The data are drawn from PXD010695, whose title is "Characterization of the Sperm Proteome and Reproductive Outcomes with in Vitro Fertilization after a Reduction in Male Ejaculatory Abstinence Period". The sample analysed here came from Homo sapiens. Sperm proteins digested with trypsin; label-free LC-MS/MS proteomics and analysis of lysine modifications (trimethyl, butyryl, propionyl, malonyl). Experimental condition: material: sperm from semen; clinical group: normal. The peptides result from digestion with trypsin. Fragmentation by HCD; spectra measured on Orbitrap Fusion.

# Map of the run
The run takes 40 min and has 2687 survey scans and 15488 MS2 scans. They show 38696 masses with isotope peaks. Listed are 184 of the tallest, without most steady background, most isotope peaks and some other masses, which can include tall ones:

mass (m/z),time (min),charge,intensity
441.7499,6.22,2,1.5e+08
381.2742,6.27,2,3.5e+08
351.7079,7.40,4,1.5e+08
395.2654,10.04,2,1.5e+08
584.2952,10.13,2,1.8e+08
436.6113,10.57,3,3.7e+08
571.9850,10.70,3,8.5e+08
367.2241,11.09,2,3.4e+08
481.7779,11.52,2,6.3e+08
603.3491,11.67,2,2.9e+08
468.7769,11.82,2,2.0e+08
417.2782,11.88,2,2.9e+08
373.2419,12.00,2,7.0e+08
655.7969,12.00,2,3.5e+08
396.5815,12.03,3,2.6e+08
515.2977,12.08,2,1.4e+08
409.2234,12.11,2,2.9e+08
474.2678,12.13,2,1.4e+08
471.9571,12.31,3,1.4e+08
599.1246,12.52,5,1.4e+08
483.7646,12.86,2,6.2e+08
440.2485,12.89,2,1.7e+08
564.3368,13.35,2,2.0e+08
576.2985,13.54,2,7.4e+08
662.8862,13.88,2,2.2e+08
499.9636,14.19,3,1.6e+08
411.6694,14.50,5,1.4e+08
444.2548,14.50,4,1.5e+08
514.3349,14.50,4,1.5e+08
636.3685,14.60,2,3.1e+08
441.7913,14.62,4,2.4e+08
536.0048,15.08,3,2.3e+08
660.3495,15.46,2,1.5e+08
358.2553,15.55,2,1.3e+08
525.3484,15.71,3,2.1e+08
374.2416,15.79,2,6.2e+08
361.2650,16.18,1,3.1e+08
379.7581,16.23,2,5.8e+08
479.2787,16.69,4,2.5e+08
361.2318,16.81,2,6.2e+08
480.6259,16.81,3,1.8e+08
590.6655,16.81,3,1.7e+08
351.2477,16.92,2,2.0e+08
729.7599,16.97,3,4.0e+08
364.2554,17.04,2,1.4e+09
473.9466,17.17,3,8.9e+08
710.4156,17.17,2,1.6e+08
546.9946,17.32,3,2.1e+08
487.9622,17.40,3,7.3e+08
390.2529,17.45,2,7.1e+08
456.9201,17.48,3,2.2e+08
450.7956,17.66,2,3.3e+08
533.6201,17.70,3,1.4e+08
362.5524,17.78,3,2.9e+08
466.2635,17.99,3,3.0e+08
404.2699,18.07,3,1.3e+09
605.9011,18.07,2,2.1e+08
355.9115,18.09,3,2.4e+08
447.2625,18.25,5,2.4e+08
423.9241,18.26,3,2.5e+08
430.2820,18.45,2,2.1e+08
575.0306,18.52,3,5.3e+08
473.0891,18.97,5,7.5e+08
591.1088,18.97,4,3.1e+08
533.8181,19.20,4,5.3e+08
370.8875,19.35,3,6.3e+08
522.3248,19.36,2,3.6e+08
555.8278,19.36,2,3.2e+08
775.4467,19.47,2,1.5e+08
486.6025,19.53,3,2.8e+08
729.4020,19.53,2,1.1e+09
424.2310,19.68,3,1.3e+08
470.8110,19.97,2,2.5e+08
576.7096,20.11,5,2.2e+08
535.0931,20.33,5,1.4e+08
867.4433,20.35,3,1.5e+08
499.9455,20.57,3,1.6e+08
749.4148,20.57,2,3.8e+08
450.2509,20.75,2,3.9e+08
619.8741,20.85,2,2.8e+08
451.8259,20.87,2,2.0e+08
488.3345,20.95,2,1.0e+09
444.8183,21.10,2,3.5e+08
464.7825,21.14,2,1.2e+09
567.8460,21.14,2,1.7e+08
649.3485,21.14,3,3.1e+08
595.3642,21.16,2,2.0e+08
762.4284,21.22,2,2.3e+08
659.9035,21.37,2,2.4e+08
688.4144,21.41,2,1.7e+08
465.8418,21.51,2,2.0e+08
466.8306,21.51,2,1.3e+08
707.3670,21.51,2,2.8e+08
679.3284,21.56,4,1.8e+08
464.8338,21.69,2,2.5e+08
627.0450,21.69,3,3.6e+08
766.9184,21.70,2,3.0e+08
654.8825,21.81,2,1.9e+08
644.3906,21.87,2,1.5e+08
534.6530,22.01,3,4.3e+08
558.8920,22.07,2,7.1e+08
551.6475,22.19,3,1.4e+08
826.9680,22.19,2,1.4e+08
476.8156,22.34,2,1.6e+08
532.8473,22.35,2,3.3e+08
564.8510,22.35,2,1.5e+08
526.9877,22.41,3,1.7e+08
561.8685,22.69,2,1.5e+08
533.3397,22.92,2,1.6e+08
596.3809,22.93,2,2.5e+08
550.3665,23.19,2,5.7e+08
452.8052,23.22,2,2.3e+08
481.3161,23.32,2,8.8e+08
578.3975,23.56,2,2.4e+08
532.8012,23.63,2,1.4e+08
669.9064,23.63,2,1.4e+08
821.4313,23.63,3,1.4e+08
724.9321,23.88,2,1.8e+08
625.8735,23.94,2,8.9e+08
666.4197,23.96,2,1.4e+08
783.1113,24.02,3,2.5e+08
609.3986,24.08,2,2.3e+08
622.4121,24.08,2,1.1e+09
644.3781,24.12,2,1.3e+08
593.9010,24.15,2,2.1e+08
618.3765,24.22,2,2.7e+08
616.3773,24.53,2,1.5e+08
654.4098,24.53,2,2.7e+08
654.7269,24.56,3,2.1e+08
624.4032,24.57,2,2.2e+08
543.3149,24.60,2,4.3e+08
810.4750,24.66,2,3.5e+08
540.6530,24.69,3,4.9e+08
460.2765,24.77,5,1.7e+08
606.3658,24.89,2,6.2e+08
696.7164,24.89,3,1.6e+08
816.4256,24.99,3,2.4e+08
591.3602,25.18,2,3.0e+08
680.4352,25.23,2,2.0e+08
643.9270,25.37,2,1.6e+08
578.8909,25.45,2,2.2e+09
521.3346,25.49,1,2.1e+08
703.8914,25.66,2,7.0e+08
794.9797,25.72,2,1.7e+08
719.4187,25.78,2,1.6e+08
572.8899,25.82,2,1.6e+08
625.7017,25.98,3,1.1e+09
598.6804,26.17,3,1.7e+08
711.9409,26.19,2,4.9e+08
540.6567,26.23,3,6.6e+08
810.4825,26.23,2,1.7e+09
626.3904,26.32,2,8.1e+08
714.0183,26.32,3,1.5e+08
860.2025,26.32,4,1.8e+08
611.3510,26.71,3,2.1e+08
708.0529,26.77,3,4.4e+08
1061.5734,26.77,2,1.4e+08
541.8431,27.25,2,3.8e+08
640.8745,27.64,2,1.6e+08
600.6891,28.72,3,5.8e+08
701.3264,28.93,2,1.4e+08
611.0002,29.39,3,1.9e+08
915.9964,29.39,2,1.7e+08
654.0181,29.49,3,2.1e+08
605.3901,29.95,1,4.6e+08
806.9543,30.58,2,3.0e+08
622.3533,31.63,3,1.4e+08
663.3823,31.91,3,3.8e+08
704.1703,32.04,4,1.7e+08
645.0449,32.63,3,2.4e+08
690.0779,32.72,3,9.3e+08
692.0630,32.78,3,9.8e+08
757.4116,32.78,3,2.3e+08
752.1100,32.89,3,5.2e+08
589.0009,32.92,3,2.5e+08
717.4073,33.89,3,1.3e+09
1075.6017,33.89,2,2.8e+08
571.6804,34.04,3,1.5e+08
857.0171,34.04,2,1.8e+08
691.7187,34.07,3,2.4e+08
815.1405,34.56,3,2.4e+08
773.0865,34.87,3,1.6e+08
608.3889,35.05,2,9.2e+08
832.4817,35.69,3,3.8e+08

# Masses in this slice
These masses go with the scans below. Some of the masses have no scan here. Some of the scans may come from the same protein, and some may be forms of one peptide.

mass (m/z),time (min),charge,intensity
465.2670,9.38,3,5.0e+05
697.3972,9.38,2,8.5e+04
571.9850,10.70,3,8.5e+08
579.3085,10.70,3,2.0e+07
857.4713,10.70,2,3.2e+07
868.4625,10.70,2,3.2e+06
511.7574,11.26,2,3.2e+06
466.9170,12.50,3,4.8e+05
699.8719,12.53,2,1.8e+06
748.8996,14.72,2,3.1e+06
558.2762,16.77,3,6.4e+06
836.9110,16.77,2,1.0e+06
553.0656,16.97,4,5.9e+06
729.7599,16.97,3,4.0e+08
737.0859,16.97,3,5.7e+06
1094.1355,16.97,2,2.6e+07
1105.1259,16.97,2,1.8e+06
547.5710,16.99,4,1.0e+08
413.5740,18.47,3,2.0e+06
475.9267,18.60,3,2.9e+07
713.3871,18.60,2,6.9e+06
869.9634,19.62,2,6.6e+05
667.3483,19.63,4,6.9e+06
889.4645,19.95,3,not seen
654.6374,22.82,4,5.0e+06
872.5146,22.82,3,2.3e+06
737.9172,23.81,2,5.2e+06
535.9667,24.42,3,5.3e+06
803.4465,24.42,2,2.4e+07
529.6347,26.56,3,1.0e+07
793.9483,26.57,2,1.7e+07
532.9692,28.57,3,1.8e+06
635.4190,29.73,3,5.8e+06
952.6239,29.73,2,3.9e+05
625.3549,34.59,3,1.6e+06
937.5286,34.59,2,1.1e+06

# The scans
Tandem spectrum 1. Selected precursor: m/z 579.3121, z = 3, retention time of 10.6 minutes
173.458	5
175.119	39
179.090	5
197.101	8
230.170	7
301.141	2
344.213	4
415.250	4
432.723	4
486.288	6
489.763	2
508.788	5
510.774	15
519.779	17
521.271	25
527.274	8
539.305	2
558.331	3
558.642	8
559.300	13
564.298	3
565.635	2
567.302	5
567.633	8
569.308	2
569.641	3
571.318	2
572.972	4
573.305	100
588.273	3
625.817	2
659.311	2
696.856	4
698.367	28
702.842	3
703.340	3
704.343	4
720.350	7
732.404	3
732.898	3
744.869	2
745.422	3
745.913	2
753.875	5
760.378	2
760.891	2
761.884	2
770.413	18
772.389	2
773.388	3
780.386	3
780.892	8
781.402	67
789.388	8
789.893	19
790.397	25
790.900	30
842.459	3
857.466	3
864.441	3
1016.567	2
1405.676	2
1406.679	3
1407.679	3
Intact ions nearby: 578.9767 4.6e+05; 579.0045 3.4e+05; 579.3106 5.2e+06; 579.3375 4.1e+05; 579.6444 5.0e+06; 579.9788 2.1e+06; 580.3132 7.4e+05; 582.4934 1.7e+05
ID: (tmt)-NAAPDK(tmt)APGSGDR and a sodium ion in place of a proton (+21.982 Da), position not fixed by the fragments
Match probability: 90%
Assignments:
175.119 → y1 +R
588.273 → y6
659.311 → y7 +A
1016.567 → y8 +K(tmt)
508.788 → y8++
625.817 → y10++ +PD(na)
696.856 → y12++ +AA
344.213 → b1 +(tmt)-N
415.250 → b2 +A
486.288 → b3 +A
720.350 → b5 +PD(na)
539.305 → b6++ +K(tmt)
781.402 → b12++
573.305 → prec-H2O+++
230.170 → tag ion

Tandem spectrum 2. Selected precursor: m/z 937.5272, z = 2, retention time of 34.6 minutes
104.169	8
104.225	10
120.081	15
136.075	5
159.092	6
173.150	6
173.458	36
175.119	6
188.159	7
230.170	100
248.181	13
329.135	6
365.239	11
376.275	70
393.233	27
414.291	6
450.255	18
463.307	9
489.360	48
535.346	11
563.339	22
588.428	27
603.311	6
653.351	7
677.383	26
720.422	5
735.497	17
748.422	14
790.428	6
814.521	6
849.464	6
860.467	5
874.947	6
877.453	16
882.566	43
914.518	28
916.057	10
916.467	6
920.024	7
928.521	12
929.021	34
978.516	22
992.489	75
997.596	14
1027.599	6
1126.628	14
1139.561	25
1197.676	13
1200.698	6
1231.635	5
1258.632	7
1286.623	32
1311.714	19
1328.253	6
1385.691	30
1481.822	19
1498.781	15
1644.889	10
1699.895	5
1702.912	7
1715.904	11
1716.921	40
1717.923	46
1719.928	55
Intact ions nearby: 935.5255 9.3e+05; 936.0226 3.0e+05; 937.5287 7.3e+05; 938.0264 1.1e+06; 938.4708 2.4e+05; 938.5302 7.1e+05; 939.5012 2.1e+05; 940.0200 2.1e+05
ID: (tmt)-YGLNAEDFFVLK(tmt)
Match probability: 99%
Assignments:
376.275 → y1 +K(tmt)
489.360 → y2 +L
588.428 → y3 +V
735.497 → y4 +F
882.566 → y5 +F
997.596 → y6 +D
1126.628 → y7 +E
1197.676 → y8 +A
1311.714 → y9 +N
1481.822 → y11 +GL
393.233 → b1 +(tmt)-Y
450.255 → b2 +G
563.339 → b3 +L
677.383 → b4 +N
748.422 → b5 +A
877.453 → b6 +E
992.489 → b7 +D
1139.561 → b8 +F
1286.623 → b9 +F
1385.691 → b10 +V
1498.781 → b11 +L
365.239 → a1
535.346 → a3
720.422 → a5
849.464 → a6
1258.632 → a9
928.521 → prec-H2O++
929.021 → prec-NH3++
120.081 → F immonium
136.075 → Y immonium
230.170 → tag ion

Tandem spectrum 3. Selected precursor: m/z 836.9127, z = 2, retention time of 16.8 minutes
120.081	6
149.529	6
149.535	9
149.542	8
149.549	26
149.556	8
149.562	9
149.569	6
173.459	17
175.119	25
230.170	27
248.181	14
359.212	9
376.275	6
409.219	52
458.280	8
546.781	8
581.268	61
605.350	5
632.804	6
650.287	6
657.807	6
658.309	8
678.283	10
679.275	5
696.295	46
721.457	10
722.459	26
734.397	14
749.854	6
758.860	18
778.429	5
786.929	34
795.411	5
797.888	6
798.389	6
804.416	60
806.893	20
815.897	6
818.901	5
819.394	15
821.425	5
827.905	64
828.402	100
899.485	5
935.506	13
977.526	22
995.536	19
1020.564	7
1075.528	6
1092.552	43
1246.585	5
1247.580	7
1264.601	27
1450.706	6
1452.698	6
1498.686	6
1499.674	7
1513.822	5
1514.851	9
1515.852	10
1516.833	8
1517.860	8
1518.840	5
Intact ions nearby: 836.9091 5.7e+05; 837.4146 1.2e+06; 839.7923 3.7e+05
ID: (tmt)-EVFESRN(deam)GDYAR
Match probability: 99%
Assignments:
175.119 → y1 +R
409.219 → y3 +YA
581.268 → y5 +GD
696.295 → y6 +N(deam)
657.807 → y11++
359.212 → b1 +(tmt)-E
458.280 → b2 +V
605.350 → b3 +F
734.397 → b4 +E
821.425 → b5 +S
977.526 → b6 +R
1092.552 → b7 +N(deam)
546.781 → b7++
1264.601 → b9 +GD
632.804 → b9++
749.854 → b11++ +YA
678.283 → y6-H2O
679.275 → y6-NH3
1075.528 → b7-NH3
1246.585 → b9-H2O
1247.580 → b9-NH3
827.905 → prec-H2O++
828.402 → prec-NH3++
120.081 → F immonium
230.170 → tag ion
658.309 → y11++ 13C

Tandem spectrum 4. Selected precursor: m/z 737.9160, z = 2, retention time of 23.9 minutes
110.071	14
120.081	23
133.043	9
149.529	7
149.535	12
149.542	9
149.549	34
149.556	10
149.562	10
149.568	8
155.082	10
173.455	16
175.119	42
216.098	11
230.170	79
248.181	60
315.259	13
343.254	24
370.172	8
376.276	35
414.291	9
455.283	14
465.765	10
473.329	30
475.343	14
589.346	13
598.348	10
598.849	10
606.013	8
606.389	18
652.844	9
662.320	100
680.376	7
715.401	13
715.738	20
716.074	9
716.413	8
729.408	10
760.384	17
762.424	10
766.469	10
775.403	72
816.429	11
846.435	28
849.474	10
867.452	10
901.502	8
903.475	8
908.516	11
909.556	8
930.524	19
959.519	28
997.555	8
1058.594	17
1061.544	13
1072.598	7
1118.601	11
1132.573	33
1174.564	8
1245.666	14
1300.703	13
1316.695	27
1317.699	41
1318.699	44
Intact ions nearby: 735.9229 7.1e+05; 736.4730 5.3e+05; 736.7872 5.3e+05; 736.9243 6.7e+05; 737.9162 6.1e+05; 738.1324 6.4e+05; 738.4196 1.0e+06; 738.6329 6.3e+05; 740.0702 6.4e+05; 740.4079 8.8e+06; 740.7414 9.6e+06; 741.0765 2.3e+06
ID: (tmt)-LAC(cam)SNALVLER
Match probability: 99%
Assignments:
175.119 → y1 +R
901.502 → y8
1061.544 → y9 +C(cam)
1132.573 → y10 +A
343.254 → b1 +(tmt)-L
414.291 → b2 +A
775.403 → b5 +C(cam)SN
846.435 → b6 +A
959.519 → b7 +L
1058.594 → b8 +V
1300.703 → b10 +LE
315.259 → a1
729.408 → prec-NH3++
455.283 → LVLE internal
133.043 → C(cam) immonium
230.170 → tag ion

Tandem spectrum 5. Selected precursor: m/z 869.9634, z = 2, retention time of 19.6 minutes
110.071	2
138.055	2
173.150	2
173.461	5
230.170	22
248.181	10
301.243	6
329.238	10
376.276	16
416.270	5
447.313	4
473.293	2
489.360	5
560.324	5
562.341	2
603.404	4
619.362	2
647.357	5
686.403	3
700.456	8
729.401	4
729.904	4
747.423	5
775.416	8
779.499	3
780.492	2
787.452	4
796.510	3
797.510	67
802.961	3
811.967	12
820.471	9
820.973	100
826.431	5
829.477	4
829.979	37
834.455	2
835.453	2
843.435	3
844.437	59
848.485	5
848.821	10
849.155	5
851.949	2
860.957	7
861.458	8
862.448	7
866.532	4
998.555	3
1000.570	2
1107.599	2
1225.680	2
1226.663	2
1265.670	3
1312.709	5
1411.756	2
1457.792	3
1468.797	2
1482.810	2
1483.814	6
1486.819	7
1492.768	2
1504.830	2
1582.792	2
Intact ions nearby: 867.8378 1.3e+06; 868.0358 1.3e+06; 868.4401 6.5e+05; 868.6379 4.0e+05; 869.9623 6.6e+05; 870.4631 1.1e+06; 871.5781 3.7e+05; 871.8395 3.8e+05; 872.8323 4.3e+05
ID: (tmt)-VSGSSQS(ph)PPNLK(tmt)
Match probability: 99%
Assignments:
376.276 → y1 +K(tmt)
489.360 → y2 +L
603.404 → y3 +N
700.456 → y4 +P
797.510 → y5 +P
329.238 → b1 +(tmt)-V
416.270 → b2 +S
473.293 → b3 +G
560.324 → b4 +S
647.357 → b5 +S
775.416 → b6 +Q
866.532 → y6-H3PO4
1225.680 → y10-H3PO4
1312.709 → y11-H3PO4
844.437 → b7-H3PO4
1265.670 → b11-H3PO4
301.243 → a1
619.362 → a5
747.423 → a6
820.973 → prec-H3PO4++
860.957 → prec-H2O++
230.170 → tag ion
861.458 → prec-H2O++ 13C

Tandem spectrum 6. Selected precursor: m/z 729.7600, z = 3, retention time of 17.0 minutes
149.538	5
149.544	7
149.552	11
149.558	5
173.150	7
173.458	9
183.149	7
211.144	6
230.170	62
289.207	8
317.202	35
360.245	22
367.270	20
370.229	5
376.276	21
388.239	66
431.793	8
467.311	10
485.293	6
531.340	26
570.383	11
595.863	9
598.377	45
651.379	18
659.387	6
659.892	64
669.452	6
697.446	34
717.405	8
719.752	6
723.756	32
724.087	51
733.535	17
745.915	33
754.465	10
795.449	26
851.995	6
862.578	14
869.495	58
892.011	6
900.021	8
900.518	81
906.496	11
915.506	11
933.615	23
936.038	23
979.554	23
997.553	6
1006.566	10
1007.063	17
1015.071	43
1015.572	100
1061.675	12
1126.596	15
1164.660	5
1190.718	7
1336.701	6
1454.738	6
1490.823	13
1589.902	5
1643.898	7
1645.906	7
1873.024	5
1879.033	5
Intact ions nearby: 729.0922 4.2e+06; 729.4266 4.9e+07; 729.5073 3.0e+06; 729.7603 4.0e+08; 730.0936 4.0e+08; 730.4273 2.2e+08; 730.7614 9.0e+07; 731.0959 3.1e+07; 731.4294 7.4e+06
ID: (tmt)-SAPIVGDQEQAEK(tmt)K(tmt)
Match probability: 99%
Assignments:
376.276 → y1 +K(tmt)
733.535 → y2 +K(tmt)
367.270 → y2++
862.578 → y3 +E
431.793 → y3++
933.615 → y4 +A
467.311 → y4++
1061.675 → y5 +Q
531.340 → y5++
1190.718 → y6 +E
595.863 → y6++
659.892 → y7++ +Q
717.405 → y8++ +D
1490.823 → y9 +G
745.915 → y9++
1589.902 → y10 +V
795.449 → y10++
851.995 → y11++ +I
900.518 → y12++ +P
936.038 → y13++ +A
317.202 → b1 +(tmt)-S
388.239 → b2 +A
485.293 → b3 +P
598.377 → b4 +I
697.446 → b5 +V
754.465 → b6 +G
869.495 → b7 +D
997.553 → b8 +Q
1126.596 → b9 +E
1454.738 → b12 +QAE
906.496 → b13++ +K(tmt)
651.379 → y7-NH3++
892.011 → y12-NH3++
370.229 → b2-H2O
289.207 → a1
360.245 → a2
570.383 → a4
669.452 → a5
723.756 → prec-H2O+++
724.087 → prec-NH3+++
183.149 → PI-CO internal
211.144 → PI internal
230.170 → tag ion

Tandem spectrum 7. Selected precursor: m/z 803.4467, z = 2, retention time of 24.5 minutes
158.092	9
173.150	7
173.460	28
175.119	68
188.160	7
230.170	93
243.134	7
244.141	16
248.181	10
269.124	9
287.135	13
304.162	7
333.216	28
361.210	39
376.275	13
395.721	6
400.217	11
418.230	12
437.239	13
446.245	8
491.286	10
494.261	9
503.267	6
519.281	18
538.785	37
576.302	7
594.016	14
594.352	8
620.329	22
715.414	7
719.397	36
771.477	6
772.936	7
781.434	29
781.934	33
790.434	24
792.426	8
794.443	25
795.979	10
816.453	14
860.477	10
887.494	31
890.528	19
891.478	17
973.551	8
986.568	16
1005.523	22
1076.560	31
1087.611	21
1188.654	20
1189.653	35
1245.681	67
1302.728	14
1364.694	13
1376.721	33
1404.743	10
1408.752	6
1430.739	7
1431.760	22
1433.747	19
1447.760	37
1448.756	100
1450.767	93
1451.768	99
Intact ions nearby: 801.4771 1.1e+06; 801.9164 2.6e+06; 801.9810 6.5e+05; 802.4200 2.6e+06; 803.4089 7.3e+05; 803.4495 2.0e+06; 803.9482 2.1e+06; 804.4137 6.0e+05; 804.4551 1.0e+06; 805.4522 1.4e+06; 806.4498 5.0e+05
ID: (tmt)-MGTTVATNALLER
Match probability: 99%
Assignments:
175.119 → y1 +R
304.162 → y2 +E
715.414 → y6
816.453 → y7 +T
887.494 → y8 +A
986.568 → y9 +V
1087.611 → y10 +T
1188.654 → y11 +T
1245.681 → y12 +G
361.210 → b1 +(tmt)-M
418.230 → b2 +G
519.281 → b3 +T
620.329 → b4 +T
719.397 → b5 +V
790.434 → b6 +A
891.478 → b7 +T
1005.523 → b8 +N
1076.560 → b9 +A
1189.653 → b10 +L
1302.728 → b11 +L
1431.760 → b12 +E
158.092 → y1-NH3
287.135 → y2-NH3
333.216 → a1
491.286 → a3
794.443 → prec-H2O++
243.134 → LE internal
400.217 → TNAL internal
230.170 → tag ion

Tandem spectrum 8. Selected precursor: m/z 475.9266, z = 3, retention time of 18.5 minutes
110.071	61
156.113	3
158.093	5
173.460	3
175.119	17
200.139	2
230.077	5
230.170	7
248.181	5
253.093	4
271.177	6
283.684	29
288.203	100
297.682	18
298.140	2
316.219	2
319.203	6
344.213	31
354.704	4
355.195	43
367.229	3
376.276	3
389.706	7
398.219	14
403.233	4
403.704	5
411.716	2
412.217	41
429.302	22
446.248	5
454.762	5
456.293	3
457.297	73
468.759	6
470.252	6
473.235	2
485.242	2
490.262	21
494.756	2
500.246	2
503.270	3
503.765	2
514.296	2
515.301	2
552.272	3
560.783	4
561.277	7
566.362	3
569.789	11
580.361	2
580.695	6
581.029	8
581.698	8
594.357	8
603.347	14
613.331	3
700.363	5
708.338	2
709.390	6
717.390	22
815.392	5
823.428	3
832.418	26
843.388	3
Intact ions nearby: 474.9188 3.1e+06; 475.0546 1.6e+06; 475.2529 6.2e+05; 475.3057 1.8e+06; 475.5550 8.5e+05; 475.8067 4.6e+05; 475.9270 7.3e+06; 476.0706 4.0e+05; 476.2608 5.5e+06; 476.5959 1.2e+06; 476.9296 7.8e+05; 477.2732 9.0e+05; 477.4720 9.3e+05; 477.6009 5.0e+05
ID: (tmt)-NLHDNLSDLR
Match probability: 99%
Assignments:
175.119 → y1 +R
288.203 → y2 +L
403.233 → y3 +D
490.262 → y4 +S
603.347 → y5 +L
717.390 → y6 +N
832.418 → y7 +D
485.242 → y8++ +H
344.213 → b1 +(tmt)-N
457.297 → b2 +L
594.357 → b3 +H
297.682 → b3++
709.390 → b4 +D
355.195 → b4++
823.428 → b5 +N
412.217 → b5++
468.759 → b6++ +L
569.789 → b8++ +SD
158.093 → y1-NH3
271.177 → y2-NH3
473.235 → y4-NH3
700.363 → y6-NH3
815.392 → y7-NH3
403.704 → b5-NH3++
503.270 → b7-H2O++
503.765 → b7-NH3++
560.783 → b8-H2O++
561.277 → b8-NH3++
316.219 → a1
429.302 → a2
566.362 → a3
470.252 → prec-NH3+++
230.077 → DN internal
253.093 → HD internal
110.071 → H immonium
230.170 → tag ion

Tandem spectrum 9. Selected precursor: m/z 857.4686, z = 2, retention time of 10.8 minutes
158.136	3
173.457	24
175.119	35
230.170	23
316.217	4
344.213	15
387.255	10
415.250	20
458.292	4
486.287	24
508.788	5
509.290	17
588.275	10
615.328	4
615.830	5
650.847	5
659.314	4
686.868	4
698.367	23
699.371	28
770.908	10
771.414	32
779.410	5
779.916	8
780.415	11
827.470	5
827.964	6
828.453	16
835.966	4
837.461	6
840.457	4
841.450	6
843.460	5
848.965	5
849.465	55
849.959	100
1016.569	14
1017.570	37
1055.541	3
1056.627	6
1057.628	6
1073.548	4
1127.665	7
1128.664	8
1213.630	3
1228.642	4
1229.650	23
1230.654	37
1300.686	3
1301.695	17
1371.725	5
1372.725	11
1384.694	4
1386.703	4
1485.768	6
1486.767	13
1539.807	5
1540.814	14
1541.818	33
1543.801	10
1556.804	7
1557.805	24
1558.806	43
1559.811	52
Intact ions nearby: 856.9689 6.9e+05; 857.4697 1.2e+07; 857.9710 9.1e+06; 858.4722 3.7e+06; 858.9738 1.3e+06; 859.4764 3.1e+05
Compared with scan 1, this peptide measures about 21.99 Da lighter. Recurring here: scan 1's b1, b2, b3, y1, y6, y7, y8 and y8++. Shifted by that mass: scan 1's b5 to 698.367.
ID: (tmt)-NAAPDK(tmt)APGSGDR
Match probability: 99%
Assignments:
175.119 → y1 +R
588.275 → y6
659.314 → y7 +A
1016.569 → y8 +K(tmt)
508.788 → y8++
1228.642 → y10 +PD
344.213 → b1 +(tmt)-N
415.250 → b2 +A
486.287 → b3 +A
698.367 → b5 +PD
1539.807 → b12
316.217 → a1
387.255 → a2
458.292 → a3
230.170 → tag ion

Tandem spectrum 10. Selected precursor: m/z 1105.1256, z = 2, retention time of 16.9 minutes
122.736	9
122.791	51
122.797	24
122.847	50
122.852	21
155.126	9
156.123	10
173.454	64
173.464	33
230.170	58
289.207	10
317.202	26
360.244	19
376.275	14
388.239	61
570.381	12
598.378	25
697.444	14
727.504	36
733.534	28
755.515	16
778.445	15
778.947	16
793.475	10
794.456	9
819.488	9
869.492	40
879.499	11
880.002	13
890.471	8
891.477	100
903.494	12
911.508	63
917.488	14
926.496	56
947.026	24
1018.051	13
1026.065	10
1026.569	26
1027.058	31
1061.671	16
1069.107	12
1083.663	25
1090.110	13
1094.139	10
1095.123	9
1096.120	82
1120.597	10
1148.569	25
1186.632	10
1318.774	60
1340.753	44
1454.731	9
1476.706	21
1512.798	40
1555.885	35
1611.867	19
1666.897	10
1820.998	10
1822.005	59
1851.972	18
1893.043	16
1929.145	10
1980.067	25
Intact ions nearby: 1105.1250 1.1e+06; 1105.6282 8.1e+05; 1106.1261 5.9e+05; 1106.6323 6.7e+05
Compared with scan 6, the neutral mass is about 21.98 Da heavier. Recurring here: scan 6's b1, b2, b4, b5, y1, y2 and y5. Shifted by that mass, divided by the ion's charge: that scan's b7 to 891.477, b9 to 1148.569, b12 to 1476.706, b13++ to 917.488, y9 to 1512.798.
ID: (tmt)-SAPIVGDQEQAEK(tmt)K(tmt), carrying a sodium ion in place of a proton (+21.982 Da) at an undetermined site
Match probability: 90%
Assignments:
376.275 → y1 +K(tmt)
733.534 → y2 +K(tmt)
1061.671 → y5 +QAE
1318.774 → y7 +QE
1512.798 → y9 +GD(na)
1611.867 → y10 +V
1822.005 → y12 +PI
911.508 → y12++
1893.043 → y13 +A
947.026 → y13++
317.202 → b1 +(tmt)-S
388.239 → b2 +A
598.378 → b4 +PI
697.444 → b5 +V
891.477 → b7 +GD(na)
1148.569 → b9 +QE
1476.706 → b12 +QAE
917.488 → b13++ +K(tmt)
289.207 → a1
360.244 → a2
570.381 → a4
1096.120 → prec-H2O++
230.170 → tag ion

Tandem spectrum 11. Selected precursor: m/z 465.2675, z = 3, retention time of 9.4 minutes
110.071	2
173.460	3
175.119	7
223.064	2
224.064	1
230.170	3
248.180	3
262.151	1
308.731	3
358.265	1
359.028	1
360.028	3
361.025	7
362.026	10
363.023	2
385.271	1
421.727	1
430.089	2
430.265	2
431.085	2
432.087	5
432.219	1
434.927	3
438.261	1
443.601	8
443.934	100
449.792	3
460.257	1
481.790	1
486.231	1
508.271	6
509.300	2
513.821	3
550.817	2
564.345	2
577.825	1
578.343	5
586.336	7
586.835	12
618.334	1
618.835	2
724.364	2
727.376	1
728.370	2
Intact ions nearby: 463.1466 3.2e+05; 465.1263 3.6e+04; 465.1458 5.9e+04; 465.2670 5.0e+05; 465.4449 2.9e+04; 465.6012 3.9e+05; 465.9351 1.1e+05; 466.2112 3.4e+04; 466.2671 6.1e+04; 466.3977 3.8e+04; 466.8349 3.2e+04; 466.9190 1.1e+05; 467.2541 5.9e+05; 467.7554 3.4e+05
ID: (tmt)-M(ox)K(tmt)VEQER
Match probability: 90%
Assignments:
175.119 → y1 +R
432.219 → y3 +QE
509.300 → y6++ +K(tmt)VE
481.790 → b4++
443.934 → prec-CH4SO+++
230.170 → tag ion

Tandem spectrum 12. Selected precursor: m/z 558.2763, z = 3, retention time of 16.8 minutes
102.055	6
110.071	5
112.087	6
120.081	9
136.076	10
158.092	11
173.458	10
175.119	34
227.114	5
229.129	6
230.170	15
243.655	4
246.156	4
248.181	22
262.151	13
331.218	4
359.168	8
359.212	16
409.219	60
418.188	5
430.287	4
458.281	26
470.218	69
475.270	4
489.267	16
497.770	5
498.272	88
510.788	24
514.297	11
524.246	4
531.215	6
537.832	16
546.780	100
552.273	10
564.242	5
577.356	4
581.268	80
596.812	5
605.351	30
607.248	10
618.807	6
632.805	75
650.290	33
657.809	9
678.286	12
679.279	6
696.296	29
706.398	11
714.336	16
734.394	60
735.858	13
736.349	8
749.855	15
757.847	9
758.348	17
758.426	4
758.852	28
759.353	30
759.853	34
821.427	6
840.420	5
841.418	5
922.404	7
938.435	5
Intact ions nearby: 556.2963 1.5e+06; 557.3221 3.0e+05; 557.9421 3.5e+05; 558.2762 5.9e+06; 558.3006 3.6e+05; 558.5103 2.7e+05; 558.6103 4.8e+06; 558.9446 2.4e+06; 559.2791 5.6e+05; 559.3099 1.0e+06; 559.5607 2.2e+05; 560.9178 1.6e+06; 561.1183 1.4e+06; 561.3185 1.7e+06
The same neutral mass as scan 3, in a different charge state and at about the same time. Shared peaks include scan 3's b7++, b9++, b11++, y1, y3, y5, y6 and y11++.
ID: (tmt)-EVFESRN(deam)GDYAR
Match probability: 99%
Assignments:
175.119 → y1 +R
246.156 → y2 +A
409.219 → y3 +Y
524.246 → y4 +D
581.268 → y5 +G
696.296 → y6 +N(deam)
470.218 → y8++ +SR
657.809 → y11++ +VFE
359.212 → b1 +(tmt)-E
458.281 → b2 +V
605.351 → b3 +F
734.394 → b4 +E
821.427 → b5 +S
489.267 → b6++ +R
546.780 → b7++ +N(deam)
632.805 → b9++ +GD
714.336 → b10++ +Y
749.855 → b11++ +A
158.092 → y1-NH3
229.129 → y2-NH3
564.242 → y5-NH3
678.286 → y6-H2O
418.188 → y7-NH3++
922.404 → y8-NH3
331.218 → a1
430.287 → a2
577.356 → a3
706.398 → a4
552.273 → prec-H2O+++
359.168 → SRN(deam) internal
102.055 → E immonium
112.087 → R-NH3 immonium
120.081 → F immonium
136.076 → Y immonium
230.170 → tag ion

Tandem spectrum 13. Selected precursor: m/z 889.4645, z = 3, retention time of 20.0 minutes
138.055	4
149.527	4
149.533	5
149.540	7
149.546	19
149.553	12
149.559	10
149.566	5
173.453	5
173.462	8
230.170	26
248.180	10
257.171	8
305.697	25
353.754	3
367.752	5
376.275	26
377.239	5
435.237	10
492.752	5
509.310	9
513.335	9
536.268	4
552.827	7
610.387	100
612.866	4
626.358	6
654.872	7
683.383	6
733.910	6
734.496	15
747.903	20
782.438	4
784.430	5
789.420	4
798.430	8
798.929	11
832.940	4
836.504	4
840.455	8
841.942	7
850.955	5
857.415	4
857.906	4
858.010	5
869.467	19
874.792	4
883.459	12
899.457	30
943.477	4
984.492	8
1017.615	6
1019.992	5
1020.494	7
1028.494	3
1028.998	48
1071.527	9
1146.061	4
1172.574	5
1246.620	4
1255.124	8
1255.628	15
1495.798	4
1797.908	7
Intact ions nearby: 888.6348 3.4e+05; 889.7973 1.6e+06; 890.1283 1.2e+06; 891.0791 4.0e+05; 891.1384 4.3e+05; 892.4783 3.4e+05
ID: (tmt)-FK(tmt)PGESFGGETSN(deam)SGDPHK(tmt)
Match probability: 99%
Assignments:
376.275 → y1 +K(tmt)
513.335 → y2 +H
257.171 → y2++
610.387 → y3 +P
305.697 → y3++
782.438 → y5 +GD
869.467 → y6 +S
435.237 → y6++
984.492 → y7 +N(deam)
492.752 → y7++
1071.527 → y8 +S
536.268 → y8++
1172.574 → y9 +T
377.239 → b1 +(tmt)-F
734.496 → b2 +K(tmt)
367.752 → b2++
1017.615 → b5 +PGE
509.310 → b5++
552.827 → b6++ +S
626.358 → b7++ +F
654.872 → b8++ +G
683.383 → b9++ +G
747.903 → b10++ +E
798.430 → b11++ +T
841.942 → b12++ +S
1797.908 → b13 +N(deam)
899.457 → b13++
1028.998 → b16++ +SGD
1146.061 → b18++ +PH
789.420 → b11-H2O++
832.940 → b12-H2O++
1019.992 → b16-H2O++
883.459 → prec-H2O+++
230.170 → tag ion
798.929 → b11++ 13C
1020.494 → b16-H2O++ 13C

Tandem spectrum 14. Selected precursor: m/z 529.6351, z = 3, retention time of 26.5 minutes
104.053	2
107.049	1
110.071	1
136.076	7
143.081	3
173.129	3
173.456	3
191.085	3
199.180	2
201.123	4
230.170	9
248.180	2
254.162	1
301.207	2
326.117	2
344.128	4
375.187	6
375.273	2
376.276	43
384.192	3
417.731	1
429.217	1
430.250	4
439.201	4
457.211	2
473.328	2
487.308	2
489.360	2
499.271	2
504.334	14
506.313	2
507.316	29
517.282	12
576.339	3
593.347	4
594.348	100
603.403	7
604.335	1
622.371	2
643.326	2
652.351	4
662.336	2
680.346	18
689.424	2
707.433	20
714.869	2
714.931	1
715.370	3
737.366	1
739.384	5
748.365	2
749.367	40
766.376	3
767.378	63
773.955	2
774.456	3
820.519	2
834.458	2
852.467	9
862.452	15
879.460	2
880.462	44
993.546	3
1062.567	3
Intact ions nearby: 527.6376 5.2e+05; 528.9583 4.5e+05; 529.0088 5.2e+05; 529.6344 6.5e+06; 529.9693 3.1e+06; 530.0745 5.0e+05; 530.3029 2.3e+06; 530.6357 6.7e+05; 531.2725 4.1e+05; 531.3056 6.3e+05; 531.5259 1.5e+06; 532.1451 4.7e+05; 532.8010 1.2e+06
ID: (tmt)-AESYSLISMK(tmt)
Match probability: 99%
Assignments:
376.276 → y1 +K(tmt)
507.316 → y2 +M
254.162 → y2++
594.348 → y3 +S
707.433 → y4 +I
820.519 → y5 +L
301.207 → b1 +(tmt)-A
430.250 → b2 +E
517.282 → b3 +S
680.346 → b4 +Y
767.378 → b5 +S
880.462 → b6 +L
993.546 → b7 +I
576.339 → y3-H2O
689.424 → y4-H2O
499.271 → b3-H2O
662.336 → b4-H2O
749.367 → b5-H2O
862.452 → b6-H2O
1062.567 → b8-H2O
652.351 → a4
739.384 → a5
852.467 → a6
173.129 → SL-CO internal
201.123 → SL internal
104.053 → M immonium
136.076 → Y immonium
230.170 → tag ion

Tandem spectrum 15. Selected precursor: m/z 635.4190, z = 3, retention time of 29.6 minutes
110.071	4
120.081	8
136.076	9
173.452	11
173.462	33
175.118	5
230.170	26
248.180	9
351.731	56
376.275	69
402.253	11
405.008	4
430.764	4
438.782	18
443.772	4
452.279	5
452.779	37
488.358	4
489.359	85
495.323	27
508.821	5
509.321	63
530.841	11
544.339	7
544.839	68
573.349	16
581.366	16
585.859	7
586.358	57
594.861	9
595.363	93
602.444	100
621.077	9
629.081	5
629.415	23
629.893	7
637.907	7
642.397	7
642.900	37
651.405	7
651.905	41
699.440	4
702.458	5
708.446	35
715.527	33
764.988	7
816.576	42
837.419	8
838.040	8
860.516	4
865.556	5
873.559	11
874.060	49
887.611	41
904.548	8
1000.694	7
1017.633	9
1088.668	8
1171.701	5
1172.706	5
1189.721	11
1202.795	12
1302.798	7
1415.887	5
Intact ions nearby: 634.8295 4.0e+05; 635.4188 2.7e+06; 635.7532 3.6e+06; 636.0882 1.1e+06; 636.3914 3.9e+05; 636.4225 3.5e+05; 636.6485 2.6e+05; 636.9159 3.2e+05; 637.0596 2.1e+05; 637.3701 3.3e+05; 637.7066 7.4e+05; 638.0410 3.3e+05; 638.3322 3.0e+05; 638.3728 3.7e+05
ID: (tmt)-K(tmt)DTTIATILLK(tmt)
Match probability: 99%
Assignments:
376.275 → y1 +K(tmt)
489.359 → y2 +L
602.444 → y3 +L
715.527 → y4 +I
816.576 → y5 +T
887.611 → y6 +A
1000.694 → y7 +I
1202.795 → y9 +TT
702.458 → b2 +(tmt)-K(tmt)D
351.731 → b2++
402.253 → b3++ +T
904.548 → b4 +T
452.779 → b4++
1017.633 → b5 +I
509.321 → b5++
1088.668 → b6 +A
544.839 → b6++
1189.721 → b7 +T
595.363 → b7++
1302.798 → b8 +I
651.905 → b8++
1415.887 → b9 +L
708.446 → b9++
764.988 → b10++ +L
443.772 → b4-H2O++
1171.701 → b7-H2O
586.358 → b7-H2O++
642.900 → b8-H2O++
699.440 → b9-H2O++
629.415 → prec-H2O+++
230.170 → tag ion
1172.706 → b7-H2O 13C

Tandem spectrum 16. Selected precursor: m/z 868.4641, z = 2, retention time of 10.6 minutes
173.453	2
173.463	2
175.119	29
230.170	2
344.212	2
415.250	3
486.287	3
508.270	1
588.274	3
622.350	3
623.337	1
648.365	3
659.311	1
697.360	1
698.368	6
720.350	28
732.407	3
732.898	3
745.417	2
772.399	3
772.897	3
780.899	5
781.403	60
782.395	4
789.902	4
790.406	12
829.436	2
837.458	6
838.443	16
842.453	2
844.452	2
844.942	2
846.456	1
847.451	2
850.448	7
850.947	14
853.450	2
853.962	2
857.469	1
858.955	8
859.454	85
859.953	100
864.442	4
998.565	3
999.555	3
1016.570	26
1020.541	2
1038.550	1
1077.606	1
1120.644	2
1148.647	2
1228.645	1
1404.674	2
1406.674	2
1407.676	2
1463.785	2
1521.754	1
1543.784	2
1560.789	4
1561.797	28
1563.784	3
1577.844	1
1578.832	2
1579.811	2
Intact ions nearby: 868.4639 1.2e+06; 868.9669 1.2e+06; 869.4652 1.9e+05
The same neutral mass as scan 1, at another charge and at about the same time. Shared peaks include scan 1's b2, b3, b5, b12++, y1, y6, y7 and y8.
ID: (tmt)-NAAPDK(tmt)APGSGDR with a sodium ion in place of a proton (+21.982 Da); the site is not settled
Match probability: 90%
Assignments:
175.119 → y1 +R
588.274 → y6
659.311 → y7 +A
1016.570 → y8 +K(tmt)
344.212 → b1 +(tmt)-N
415.250 → b2 +A
486.287 → b3 +A
720.350 → b5 +PD(na)
1077.606 → b6 +K(tmt)
1148.647 → b7 +A
1561.797 → b12
781.403 → b12++
998.565 → y8-H2O
1543.784 → b12-H2O
772.399 → b12-H2O++
772.897 → b12-NH3++
1120.644 → a7
859.454 → prec-H2O++
859.953 → prec-NH3++
230.170 → tag ion

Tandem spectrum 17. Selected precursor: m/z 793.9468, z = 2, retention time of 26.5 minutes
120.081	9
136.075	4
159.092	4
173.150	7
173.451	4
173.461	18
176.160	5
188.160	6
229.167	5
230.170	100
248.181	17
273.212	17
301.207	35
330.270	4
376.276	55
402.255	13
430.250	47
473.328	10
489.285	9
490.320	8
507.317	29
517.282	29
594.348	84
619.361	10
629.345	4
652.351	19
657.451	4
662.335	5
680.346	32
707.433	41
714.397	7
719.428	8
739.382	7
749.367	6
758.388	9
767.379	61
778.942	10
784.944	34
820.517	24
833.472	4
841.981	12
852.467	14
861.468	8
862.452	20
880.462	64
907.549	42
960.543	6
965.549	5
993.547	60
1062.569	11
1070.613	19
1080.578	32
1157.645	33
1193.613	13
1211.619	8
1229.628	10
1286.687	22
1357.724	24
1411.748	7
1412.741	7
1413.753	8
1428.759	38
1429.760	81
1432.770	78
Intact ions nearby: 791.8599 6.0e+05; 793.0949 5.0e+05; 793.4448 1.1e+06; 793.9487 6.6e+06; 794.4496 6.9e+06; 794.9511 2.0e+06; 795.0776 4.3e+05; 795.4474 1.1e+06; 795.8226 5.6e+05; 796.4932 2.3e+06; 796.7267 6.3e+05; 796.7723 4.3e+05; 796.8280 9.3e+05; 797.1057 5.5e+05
Same neutral mass as scan 14, in a different charge state and at about the same time. The peaks in common include scan 14's b5, b6, b7, y1, y2, y3, y4 and y5.
ID: (tmt)-AESYSLISMK(tmt)
Match probability: 99%
Assignments:
376.276 → y1 +K(tmt)
507.317 → y2 +M
594.348 → y3 +S
707.433 → y4 +I
820.517 → y5 +L
907.549 → y6 +S
1070.613 → y7 +Y
1157.645 → y8 +S
1286.687 → y9 +E
301.207 → b1 +(tmt)-A
430.250 → b2 +E
517.282 → b3 +S
680.346 → b4 +Y
767.379 → b5 +S
880.462 → b6 +L
993.547 → b7 +I
1080.578 → b8 +S
1211.619 → b9 +M
662.335 → b4-H2O
749.367 → b5-H2O
862.452 → b6-H2O
1062.569 → b8-H2O
1193.613 → b9-H2O
273.212 → a1
402.255 → a2
489.285 → a3
652.351 → a4
739.382 → a5
852.467 → a6
965.549 → a7
784.944 → prec-H2O++
136.075 → Y immonium
230.170 → tag ion

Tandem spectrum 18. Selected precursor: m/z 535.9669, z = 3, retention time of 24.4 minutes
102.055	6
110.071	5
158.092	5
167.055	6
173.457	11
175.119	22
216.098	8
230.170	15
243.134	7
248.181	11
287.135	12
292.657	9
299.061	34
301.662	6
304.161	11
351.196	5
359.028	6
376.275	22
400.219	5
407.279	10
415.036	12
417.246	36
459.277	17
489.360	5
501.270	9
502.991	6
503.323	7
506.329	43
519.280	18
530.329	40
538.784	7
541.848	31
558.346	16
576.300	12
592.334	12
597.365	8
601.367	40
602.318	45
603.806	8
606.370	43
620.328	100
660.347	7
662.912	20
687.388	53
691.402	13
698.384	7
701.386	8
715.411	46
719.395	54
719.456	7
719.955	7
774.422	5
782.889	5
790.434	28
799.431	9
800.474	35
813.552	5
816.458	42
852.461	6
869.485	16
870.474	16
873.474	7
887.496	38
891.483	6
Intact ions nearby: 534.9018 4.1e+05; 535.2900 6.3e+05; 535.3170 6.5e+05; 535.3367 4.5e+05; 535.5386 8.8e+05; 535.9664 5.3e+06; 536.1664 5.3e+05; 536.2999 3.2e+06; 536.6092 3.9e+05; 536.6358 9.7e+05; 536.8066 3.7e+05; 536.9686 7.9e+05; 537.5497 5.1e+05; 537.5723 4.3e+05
The same neutral mass as scan 7, in a different charge state and at about the same time. Shared peaks include that scan's b5, b6, b7, y1, y2, y6, y7 and y8.
ID: (tmt)-MGTTVATNALLER
Match probability: 99%
Assignments:
175.119 → y1 +R
304.161 → y2 +E
417.246 → y3 +L
530.329 → y4 +L
601.367 → y5 +A
715.411 → y6 +N
816.458 → y7 +T
887.496 → y8 +A
519.280 → b3 +(tmt)-MGT
620.328 → b4 +T
719.395 → b5 +V
790.434 → b6 +A
891.483 → b7 +T
158.092 → y1-NH3
287.135 → y2-NH3
698.384 → y6-NH3
799.431 → y7-NH3
869.485 → y8-H2O
870.474 → y8-NH3
400.219 → b2-H2O
501.270 → b3-H2O
602.318 → b4-H2O
701.386 → b5-H2O
873.474 → b7-H2O
592.334 → a4
691.402 → a5
216.098 → TN internal
243.134 → LE internal
102.055 → E immonium
230.170 → tag ion

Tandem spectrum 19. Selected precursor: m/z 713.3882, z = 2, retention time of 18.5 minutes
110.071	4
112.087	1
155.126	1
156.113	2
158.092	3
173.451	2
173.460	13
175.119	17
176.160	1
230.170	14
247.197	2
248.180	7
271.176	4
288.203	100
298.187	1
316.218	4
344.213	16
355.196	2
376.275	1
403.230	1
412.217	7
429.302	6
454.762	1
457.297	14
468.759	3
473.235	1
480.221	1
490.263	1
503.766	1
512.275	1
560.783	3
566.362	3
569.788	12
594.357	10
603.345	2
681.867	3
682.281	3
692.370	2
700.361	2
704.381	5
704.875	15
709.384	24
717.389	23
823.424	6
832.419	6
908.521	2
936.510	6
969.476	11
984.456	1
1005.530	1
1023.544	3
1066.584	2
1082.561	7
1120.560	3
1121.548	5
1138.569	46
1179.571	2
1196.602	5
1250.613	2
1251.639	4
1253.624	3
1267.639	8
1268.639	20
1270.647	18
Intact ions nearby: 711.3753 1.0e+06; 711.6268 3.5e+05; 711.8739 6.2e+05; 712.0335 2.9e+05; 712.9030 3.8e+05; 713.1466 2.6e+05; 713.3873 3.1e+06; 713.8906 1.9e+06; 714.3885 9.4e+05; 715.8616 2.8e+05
The same neutral mass as scan 8, at another charge and at about the same time. The peaks in common include scan 8's b8++, y1, y2, y3, y4, y5, y6 and y7.
ID: (tmt)-NLHDNLSDLR
Match probability: 99%
Assignments:
175.119 → y1 +R
288.203 → y2 +L
403.230 → y3 +D
490.263 → y4 +S
603.345 → y5 +L
717.389 → y6 +N
832.419 → y7 +D
969.476 → y8 +H
1082.561 → y9 +L
344.213 → b1 +(tmt)-N
457.297 → b2 +L
594.357 → b3 +H
709.384 → b4 +D
823.424 → b5 +N
412.217 → b5++
936.510 → b6 +L
468.759 → b6++
1023.544 → b7 +S
512.275 → b7++
1138.569 → b8 +D
569.788 → b8++
158.092 → y1-NH3
271.176 → y2-NH3
473.235 → y4-NH3
700.361 → y6-NH3
1005.530 → b7-H2O
503.766 → b7-NH3++
1120.560 → b8-H2O
1121.548 → b8-NH3
560.783 → b8-H2O++
316.218 → a1
429.302 → a2
566.362 → a3
908.521 → a6
704.381 → prec-H2O++
704.875 → prec-NH3++
480.221 → LHDN internal
110.071 → H immonium
112.087 → R-NH3 immonium
230.170 → tag ion

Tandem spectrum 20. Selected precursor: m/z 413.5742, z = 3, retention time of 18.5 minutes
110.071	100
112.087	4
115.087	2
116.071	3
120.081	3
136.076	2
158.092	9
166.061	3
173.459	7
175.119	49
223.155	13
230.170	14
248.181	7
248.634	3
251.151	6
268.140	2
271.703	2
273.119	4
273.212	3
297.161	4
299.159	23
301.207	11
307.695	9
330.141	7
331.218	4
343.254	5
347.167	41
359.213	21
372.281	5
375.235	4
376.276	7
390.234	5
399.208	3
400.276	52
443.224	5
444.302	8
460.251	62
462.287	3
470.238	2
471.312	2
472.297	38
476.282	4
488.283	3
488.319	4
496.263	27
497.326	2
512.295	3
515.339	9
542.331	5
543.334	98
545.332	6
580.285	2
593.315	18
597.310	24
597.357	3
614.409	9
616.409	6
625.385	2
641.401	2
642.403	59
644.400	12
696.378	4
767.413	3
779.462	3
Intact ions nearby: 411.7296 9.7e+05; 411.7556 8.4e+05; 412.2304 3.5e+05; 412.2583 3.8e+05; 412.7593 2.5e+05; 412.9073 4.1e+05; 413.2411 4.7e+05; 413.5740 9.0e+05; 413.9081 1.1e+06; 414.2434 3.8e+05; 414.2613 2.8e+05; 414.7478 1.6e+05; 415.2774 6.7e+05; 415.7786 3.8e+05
ID: (tmt)-EIAVHIGDR
Match probability: 99%
Assignments:
175.119 → y1 +R
347.167 → y3 +GD
460.251 → y4 +I
597.310 → y5 +H
299.159 → y5++
696.378 → y6 +V
767.413 → y7 +A
359.213 → b1 +(tmt)-E
472.297 → b2 +I
543.334 → b3 +A
642.403 → b4 +V
779.462 → b5 +H
390.234 → b5++
158.092 → y1-NH3
273.119 → y2-NH3
330.141 → y3-NH3
443.224 → y4-NH3
580.285 → y5-NH3
331.218 → a1
444.302 → a2
515.339 → a3
614.409 → a4
223.155 → HI-CO internal
251.151 → HI internal
110.071 → H immonium
112.087 → R-NH3 immonium
230.170 → tag ion

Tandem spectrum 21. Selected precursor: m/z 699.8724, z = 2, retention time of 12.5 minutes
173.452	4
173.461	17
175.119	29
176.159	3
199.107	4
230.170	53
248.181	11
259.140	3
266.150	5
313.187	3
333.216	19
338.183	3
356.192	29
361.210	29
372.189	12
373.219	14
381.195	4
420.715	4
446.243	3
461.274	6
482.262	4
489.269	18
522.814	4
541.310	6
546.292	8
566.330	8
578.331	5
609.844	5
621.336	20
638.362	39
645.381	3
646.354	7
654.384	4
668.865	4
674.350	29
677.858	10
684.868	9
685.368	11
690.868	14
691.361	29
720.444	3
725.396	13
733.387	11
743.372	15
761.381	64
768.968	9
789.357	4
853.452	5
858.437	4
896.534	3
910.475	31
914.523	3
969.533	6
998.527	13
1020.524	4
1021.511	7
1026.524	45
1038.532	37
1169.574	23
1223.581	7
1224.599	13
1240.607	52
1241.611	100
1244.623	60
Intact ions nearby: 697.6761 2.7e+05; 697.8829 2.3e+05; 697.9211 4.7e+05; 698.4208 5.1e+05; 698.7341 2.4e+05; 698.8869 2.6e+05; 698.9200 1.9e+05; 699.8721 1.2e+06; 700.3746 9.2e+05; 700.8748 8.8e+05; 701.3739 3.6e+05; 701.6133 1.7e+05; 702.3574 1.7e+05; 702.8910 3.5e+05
ID: (tmt)-MQGQSPPAPTR
Match probability: 99%
Assignments:
175.119 → y1 +R
373.219 → y3 +PT
541.310 → y5 +PA
638.362 → y6 +P
725.396 → y7 +S
853.452 → y8 +Q
910.475 → y9 +G
1038.532 → y10 +Q
361.210 → b1 +(tmt)-M
489.269 → b2 +Q
546.292 → b3 +G
674.350 → b4 +Q
761.381 → b5 +S
858.437 → b6 +P
1026.524 → b8 +PA
259.140 → y2-NH3
356.192 → y3-NH3
621.336 → y6-NH3
1020.524 → y10-H2O
1021.511 → y10-NH3
743.372 → b5-H2O
333.216 → a1
461.274 → a2
646.354 → a4
733.387 → a5
998.527 → a8
690.868 → prec-H2O++
691.361 → prec-NH3++
199.107 → PT internal
266.150 → PPA internal
230.170 → tag ion

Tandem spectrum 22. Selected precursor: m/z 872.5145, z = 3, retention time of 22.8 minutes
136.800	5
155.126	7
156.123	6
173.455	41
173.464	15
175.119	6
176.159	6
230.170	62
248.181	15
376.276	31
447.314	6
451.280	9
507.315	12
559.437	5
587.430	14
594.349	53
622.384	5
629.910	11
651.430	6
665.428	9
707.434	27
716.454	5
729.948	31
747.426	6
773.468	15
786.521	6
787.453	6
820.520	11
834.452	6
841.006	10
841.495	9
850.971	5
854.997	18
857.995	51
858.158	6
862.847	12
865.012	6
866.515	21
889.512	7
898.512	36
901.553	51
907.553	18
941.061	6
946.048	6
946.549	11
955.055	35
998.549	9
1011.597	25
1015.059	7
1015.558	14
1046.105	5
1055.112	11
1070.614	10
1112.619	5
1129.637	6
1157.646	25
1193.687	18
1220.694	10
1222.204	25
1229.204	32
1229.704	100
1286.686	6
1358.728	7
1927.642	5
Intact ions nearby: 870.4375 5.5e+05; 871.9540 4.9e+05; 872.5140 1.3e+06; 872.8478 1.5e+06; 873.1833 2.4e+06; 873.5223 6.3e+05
Relative to scan 14, the neutral mass is about 1028.64 Da heavier. Recurring here: scan 14's y1, y2, y3, y4 and y5.
ID: (tmt)-K(tmt)AQDK(tmt)AESYSLISMK(tmt)
Match probability: 99%
Assignments:
376.276 → y1 +K(tmt)
507.315 → y2 +M
594.349 → y3 +S
707.434 → y4 +I
820.520 → y5 +L
907.553 → y6 +S
1070.614 → y7 +Y
1157.646 → y8 +S
1286.686 → y9 +E
857.995 → y11++ +K(tmt)A
1015.059 → y14++ +AQD
587.430 → b1 +(tmt)-K(tmt)
786.521 → b3 +AQ
901.553 → b4 +D
451.280 → b4++
629.910 → b5++ +K(tmt)
665.428 → b6++ +A
729.948 → b7++ +E
773.468 → b8++ +S
854.997 → b9++ +Y
898.512 → b10++ +S
955.055 → b11++ +L
1011.597 → b12++ +I
1055.112 → b13++ +S
889.512 → b10-H2O++
946.048 → b11-H2O++
946.549 → b11-NH3++
1046.105 → b13-H2O++
559.437 → a1
866.515 → prec-H2O+++
230.170 → tag ion
1015.558 → y14++ 13C

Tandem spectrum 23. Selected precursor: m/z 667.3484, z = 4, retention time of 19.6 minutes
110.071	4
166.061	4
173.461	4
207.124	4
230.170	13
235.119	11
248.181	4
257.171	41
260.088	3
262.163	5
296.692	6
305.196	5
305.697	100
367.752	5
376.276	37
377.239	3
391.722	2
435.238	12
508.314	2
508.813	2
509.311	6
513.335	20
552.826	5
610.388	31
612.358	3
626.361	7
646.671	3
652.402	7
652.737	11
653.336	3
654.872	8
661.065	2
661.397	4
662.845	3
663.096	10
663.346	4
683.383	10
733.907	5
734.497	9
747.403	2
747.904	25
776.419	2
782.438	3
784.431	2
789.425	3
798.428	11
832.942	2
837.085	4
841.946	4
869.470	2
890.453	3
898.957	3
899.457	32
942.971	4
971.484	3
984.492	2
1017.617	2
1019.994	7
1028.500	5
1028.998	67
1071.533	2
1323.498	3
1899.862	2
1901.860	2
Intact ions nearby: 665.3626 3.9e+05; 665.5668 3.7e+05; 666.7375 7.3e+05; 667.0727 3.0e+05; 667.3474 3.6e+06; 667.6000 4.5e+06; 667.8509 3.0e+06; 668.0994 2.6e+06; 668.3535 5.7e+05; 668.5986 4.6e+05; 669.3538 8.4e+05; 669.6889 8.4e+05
Same neutral mass as scan 13, in a different charge state and at about the same time. Shared peaks include scan 13's y2++, y3, y3++, y5, y6, y6++, y7 and y8.
ID: (tmt)-FK(tmt)PGESFGGETSN(deam)SGDPHK(tmt)
Match probability: 99%
Assignments:
376.276 → y1 +K(tmt)
513.335 → y2 +H
257.171 → y2++
610.388 → y3 +P
305.697 → y3++
782.438 → y5 +GD
391.722 → y5++
869.470 → y6 +S
435.238 → y6++
984.492 → y7 +N(deam)
1071.533 → y8 +S
377.239 → b1 +(tmt)-F
734.497 → b2 +K(tmt)
367.752 → b2++
1017.617 → b5 +PGE
509.311 → b5++
552.826 → b6++ +S
626.361 → b7++ +F
654.872 → b8++ +G
683.383 → b9++ +G
747.904 → b10++ +E
798.428 → b11++ +T
841.946 → b12++ +S
899.457 → b13++ +N(deam)
942.971 → b14++ +S
971.484 → b15++ +G
1028.998 → b16++ +D
789.425 → b11-H2O++
832.942 → b12-H2O++
890.453 → b13-H2O++
1019.994 → b16-H2O++
662.845 → prec-H2O++++
663.096 → prec-NH3++++
207.124 → PH-CO internal
235.119 → PH internal
260.088 → N(deam)SG internal
110.071 → H immonium
230.170 → tag ion
663.346 → prec-NH3++++ 13C

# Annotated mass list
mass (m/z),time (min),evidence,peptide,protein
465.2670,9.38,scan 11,(tmt)-M(ox)K(tmt)VEQER,TMF1
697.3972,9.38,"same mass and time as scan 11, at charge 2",(tmt)-M(ox)K(tmt)VEQER,TMF1
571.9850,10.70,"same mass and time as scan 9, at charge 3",(tmt)-NAAPDK(tmt)APGSGDR,AKAP3
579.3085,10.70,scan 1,(tmt)-NAAPDK(tmt)APGSGDR + a sodium ion in place of a proton (+21.982 Da) (site open),AKAP3
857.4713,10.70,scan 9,(tmt)-NAAPDK(tmt)APGSGDR,AKAP3
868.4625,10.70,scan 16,"(tmt)-NAAPDK(tmt)APGSGDR and a sodium ion in place of a proton (+21.982 Da), position not fixed by the fragments",AKAP3
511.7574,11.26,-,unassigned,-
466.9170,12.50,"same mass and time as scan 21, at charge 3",(tmt)-MQGQSPPAPTR,CKAP5
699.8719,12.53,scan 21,(tmt)-MQGQSPPAPTR,CKAP5
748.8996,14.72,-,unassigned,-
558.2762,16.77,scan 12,(tmt)-EVFESRN(deam)GDYAR,AKAP3
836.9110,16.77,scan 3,(tmt)-EVFESRN(deam)GDYAR,AKAP3
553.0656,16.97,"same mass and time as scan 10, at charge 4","(tmt)-SAPIVGDQEQAEK(tmt)K(tmt) and a sodium ion in place of a proton (+21.982 Da), position not fixed by the fragments",AKAP3
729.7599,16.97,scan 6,(tmt)-SAPIVGDQEQAEK(tmt)K(tmt),AKAP3
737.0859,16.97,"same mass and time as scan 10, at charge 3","(tmt)-SAPIVGDQEQAEK(tmt)K(tmt) plus a sodium ion in place of a proton (+21.982 Da), site not determined",AKAP3
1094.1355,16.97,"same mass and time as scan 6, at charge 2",(tmt)-SAPIVGDQEQAEK(tmt)K(tmt),AKAP3
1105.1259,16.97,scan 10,(tmt)-SAPIVGDQEQAEK(tmt)K(tmt) with a sodium ion in place of a proton (+21.982 Da); the site is not settled,AKAP3
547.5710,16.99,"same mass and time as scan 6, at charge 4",(tmt)-SAPIVGDQEQAEK(tmt)K(tmt),AKAP3
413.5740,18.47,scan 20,(tmt)-EIAVHIGDR,CKAP5
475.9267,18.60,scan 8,(tmt)-NLHDNLSDLR,OPLAH
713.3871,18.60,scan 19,(tmt)-NLHDNLSDLR,OPLAH
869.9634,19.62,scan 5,(tmt)-VSGSSQS(ph)PPNLK(tmt),AKAP3
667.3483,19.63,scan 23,(tmt)-FK(tmt)PGESFGGETSN(deam)SGDPHK(tmt),AKAP3
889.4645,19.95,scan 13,(tmt)-FK(tmt)PGESFGGETSN(deam)SGDPHK(tmt),AKAP3
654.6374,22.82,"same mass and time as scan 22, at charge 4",(tmt)-K(tmt)AQDK(tmt)AESYSLISMK(tmt),AKAP3
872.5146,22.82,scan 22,(tmt)-K(tmt)AQDK(tmt)AESYSLISMK(tmt),AKAP3
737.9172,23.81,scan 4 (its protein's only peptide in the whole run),(tmt)-LAC(cam)SNALVLER,PMFBP1 (rests on one peptide)
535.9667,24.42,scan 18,(tmt)-MGTTVATNALLER,OPLAH
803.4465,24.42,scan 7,(tmt)-MGTTVATNALLER,OPLAH
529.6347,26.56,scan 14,(tmt)-AESYSLISMK(tmt),AKAP3
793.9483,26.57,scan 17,(tmt)-AESYSLISMK(tmt),AKAP3
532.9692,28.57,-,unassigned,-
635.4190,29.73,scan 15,(tmt)-K(tmt)DTTIATILLK(tmt),AKAP3
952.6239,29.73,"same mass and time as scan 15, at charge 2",(tmt)-K(tmt)DTTIATILLK(tmt),AKAP3
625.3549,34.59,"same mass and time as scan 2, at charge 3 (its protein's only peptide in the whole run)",(tmt)-YGLNAEDFFVLK(tmt),NAPEPLD (rests on one peptide)
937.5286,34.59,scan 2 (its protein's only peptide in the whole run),(tmt)-YGLNAEDFFVLK(tmt),NAPEPLD (rests on one peptide)

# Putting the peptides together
- Scans 1, 3, 5, 6, 9, 10, 12, 13, 14, 15, 16, 17, 22 and 23: 8 peptides of A-kinase anchor protein 3 (AKAP3, O75969). These scans cover residues 61-79, 189-213, 244-255, 309-319, 396-410 and 575-588 of its 853 residues.
- Scans 7, 8, 18 and 19: 2 peptides of 5-oxoprolinase (OPLAH, O14841). These scans cover residues 79-91 and 915-924 of its 1288 residues.
- Scans 20 and 21: 2 peptides of Cytoskeleton-associated protein 5 (CKAP5, Q14008). These scans cover residues 812-822 and 1370-1378 of its 2032 residues.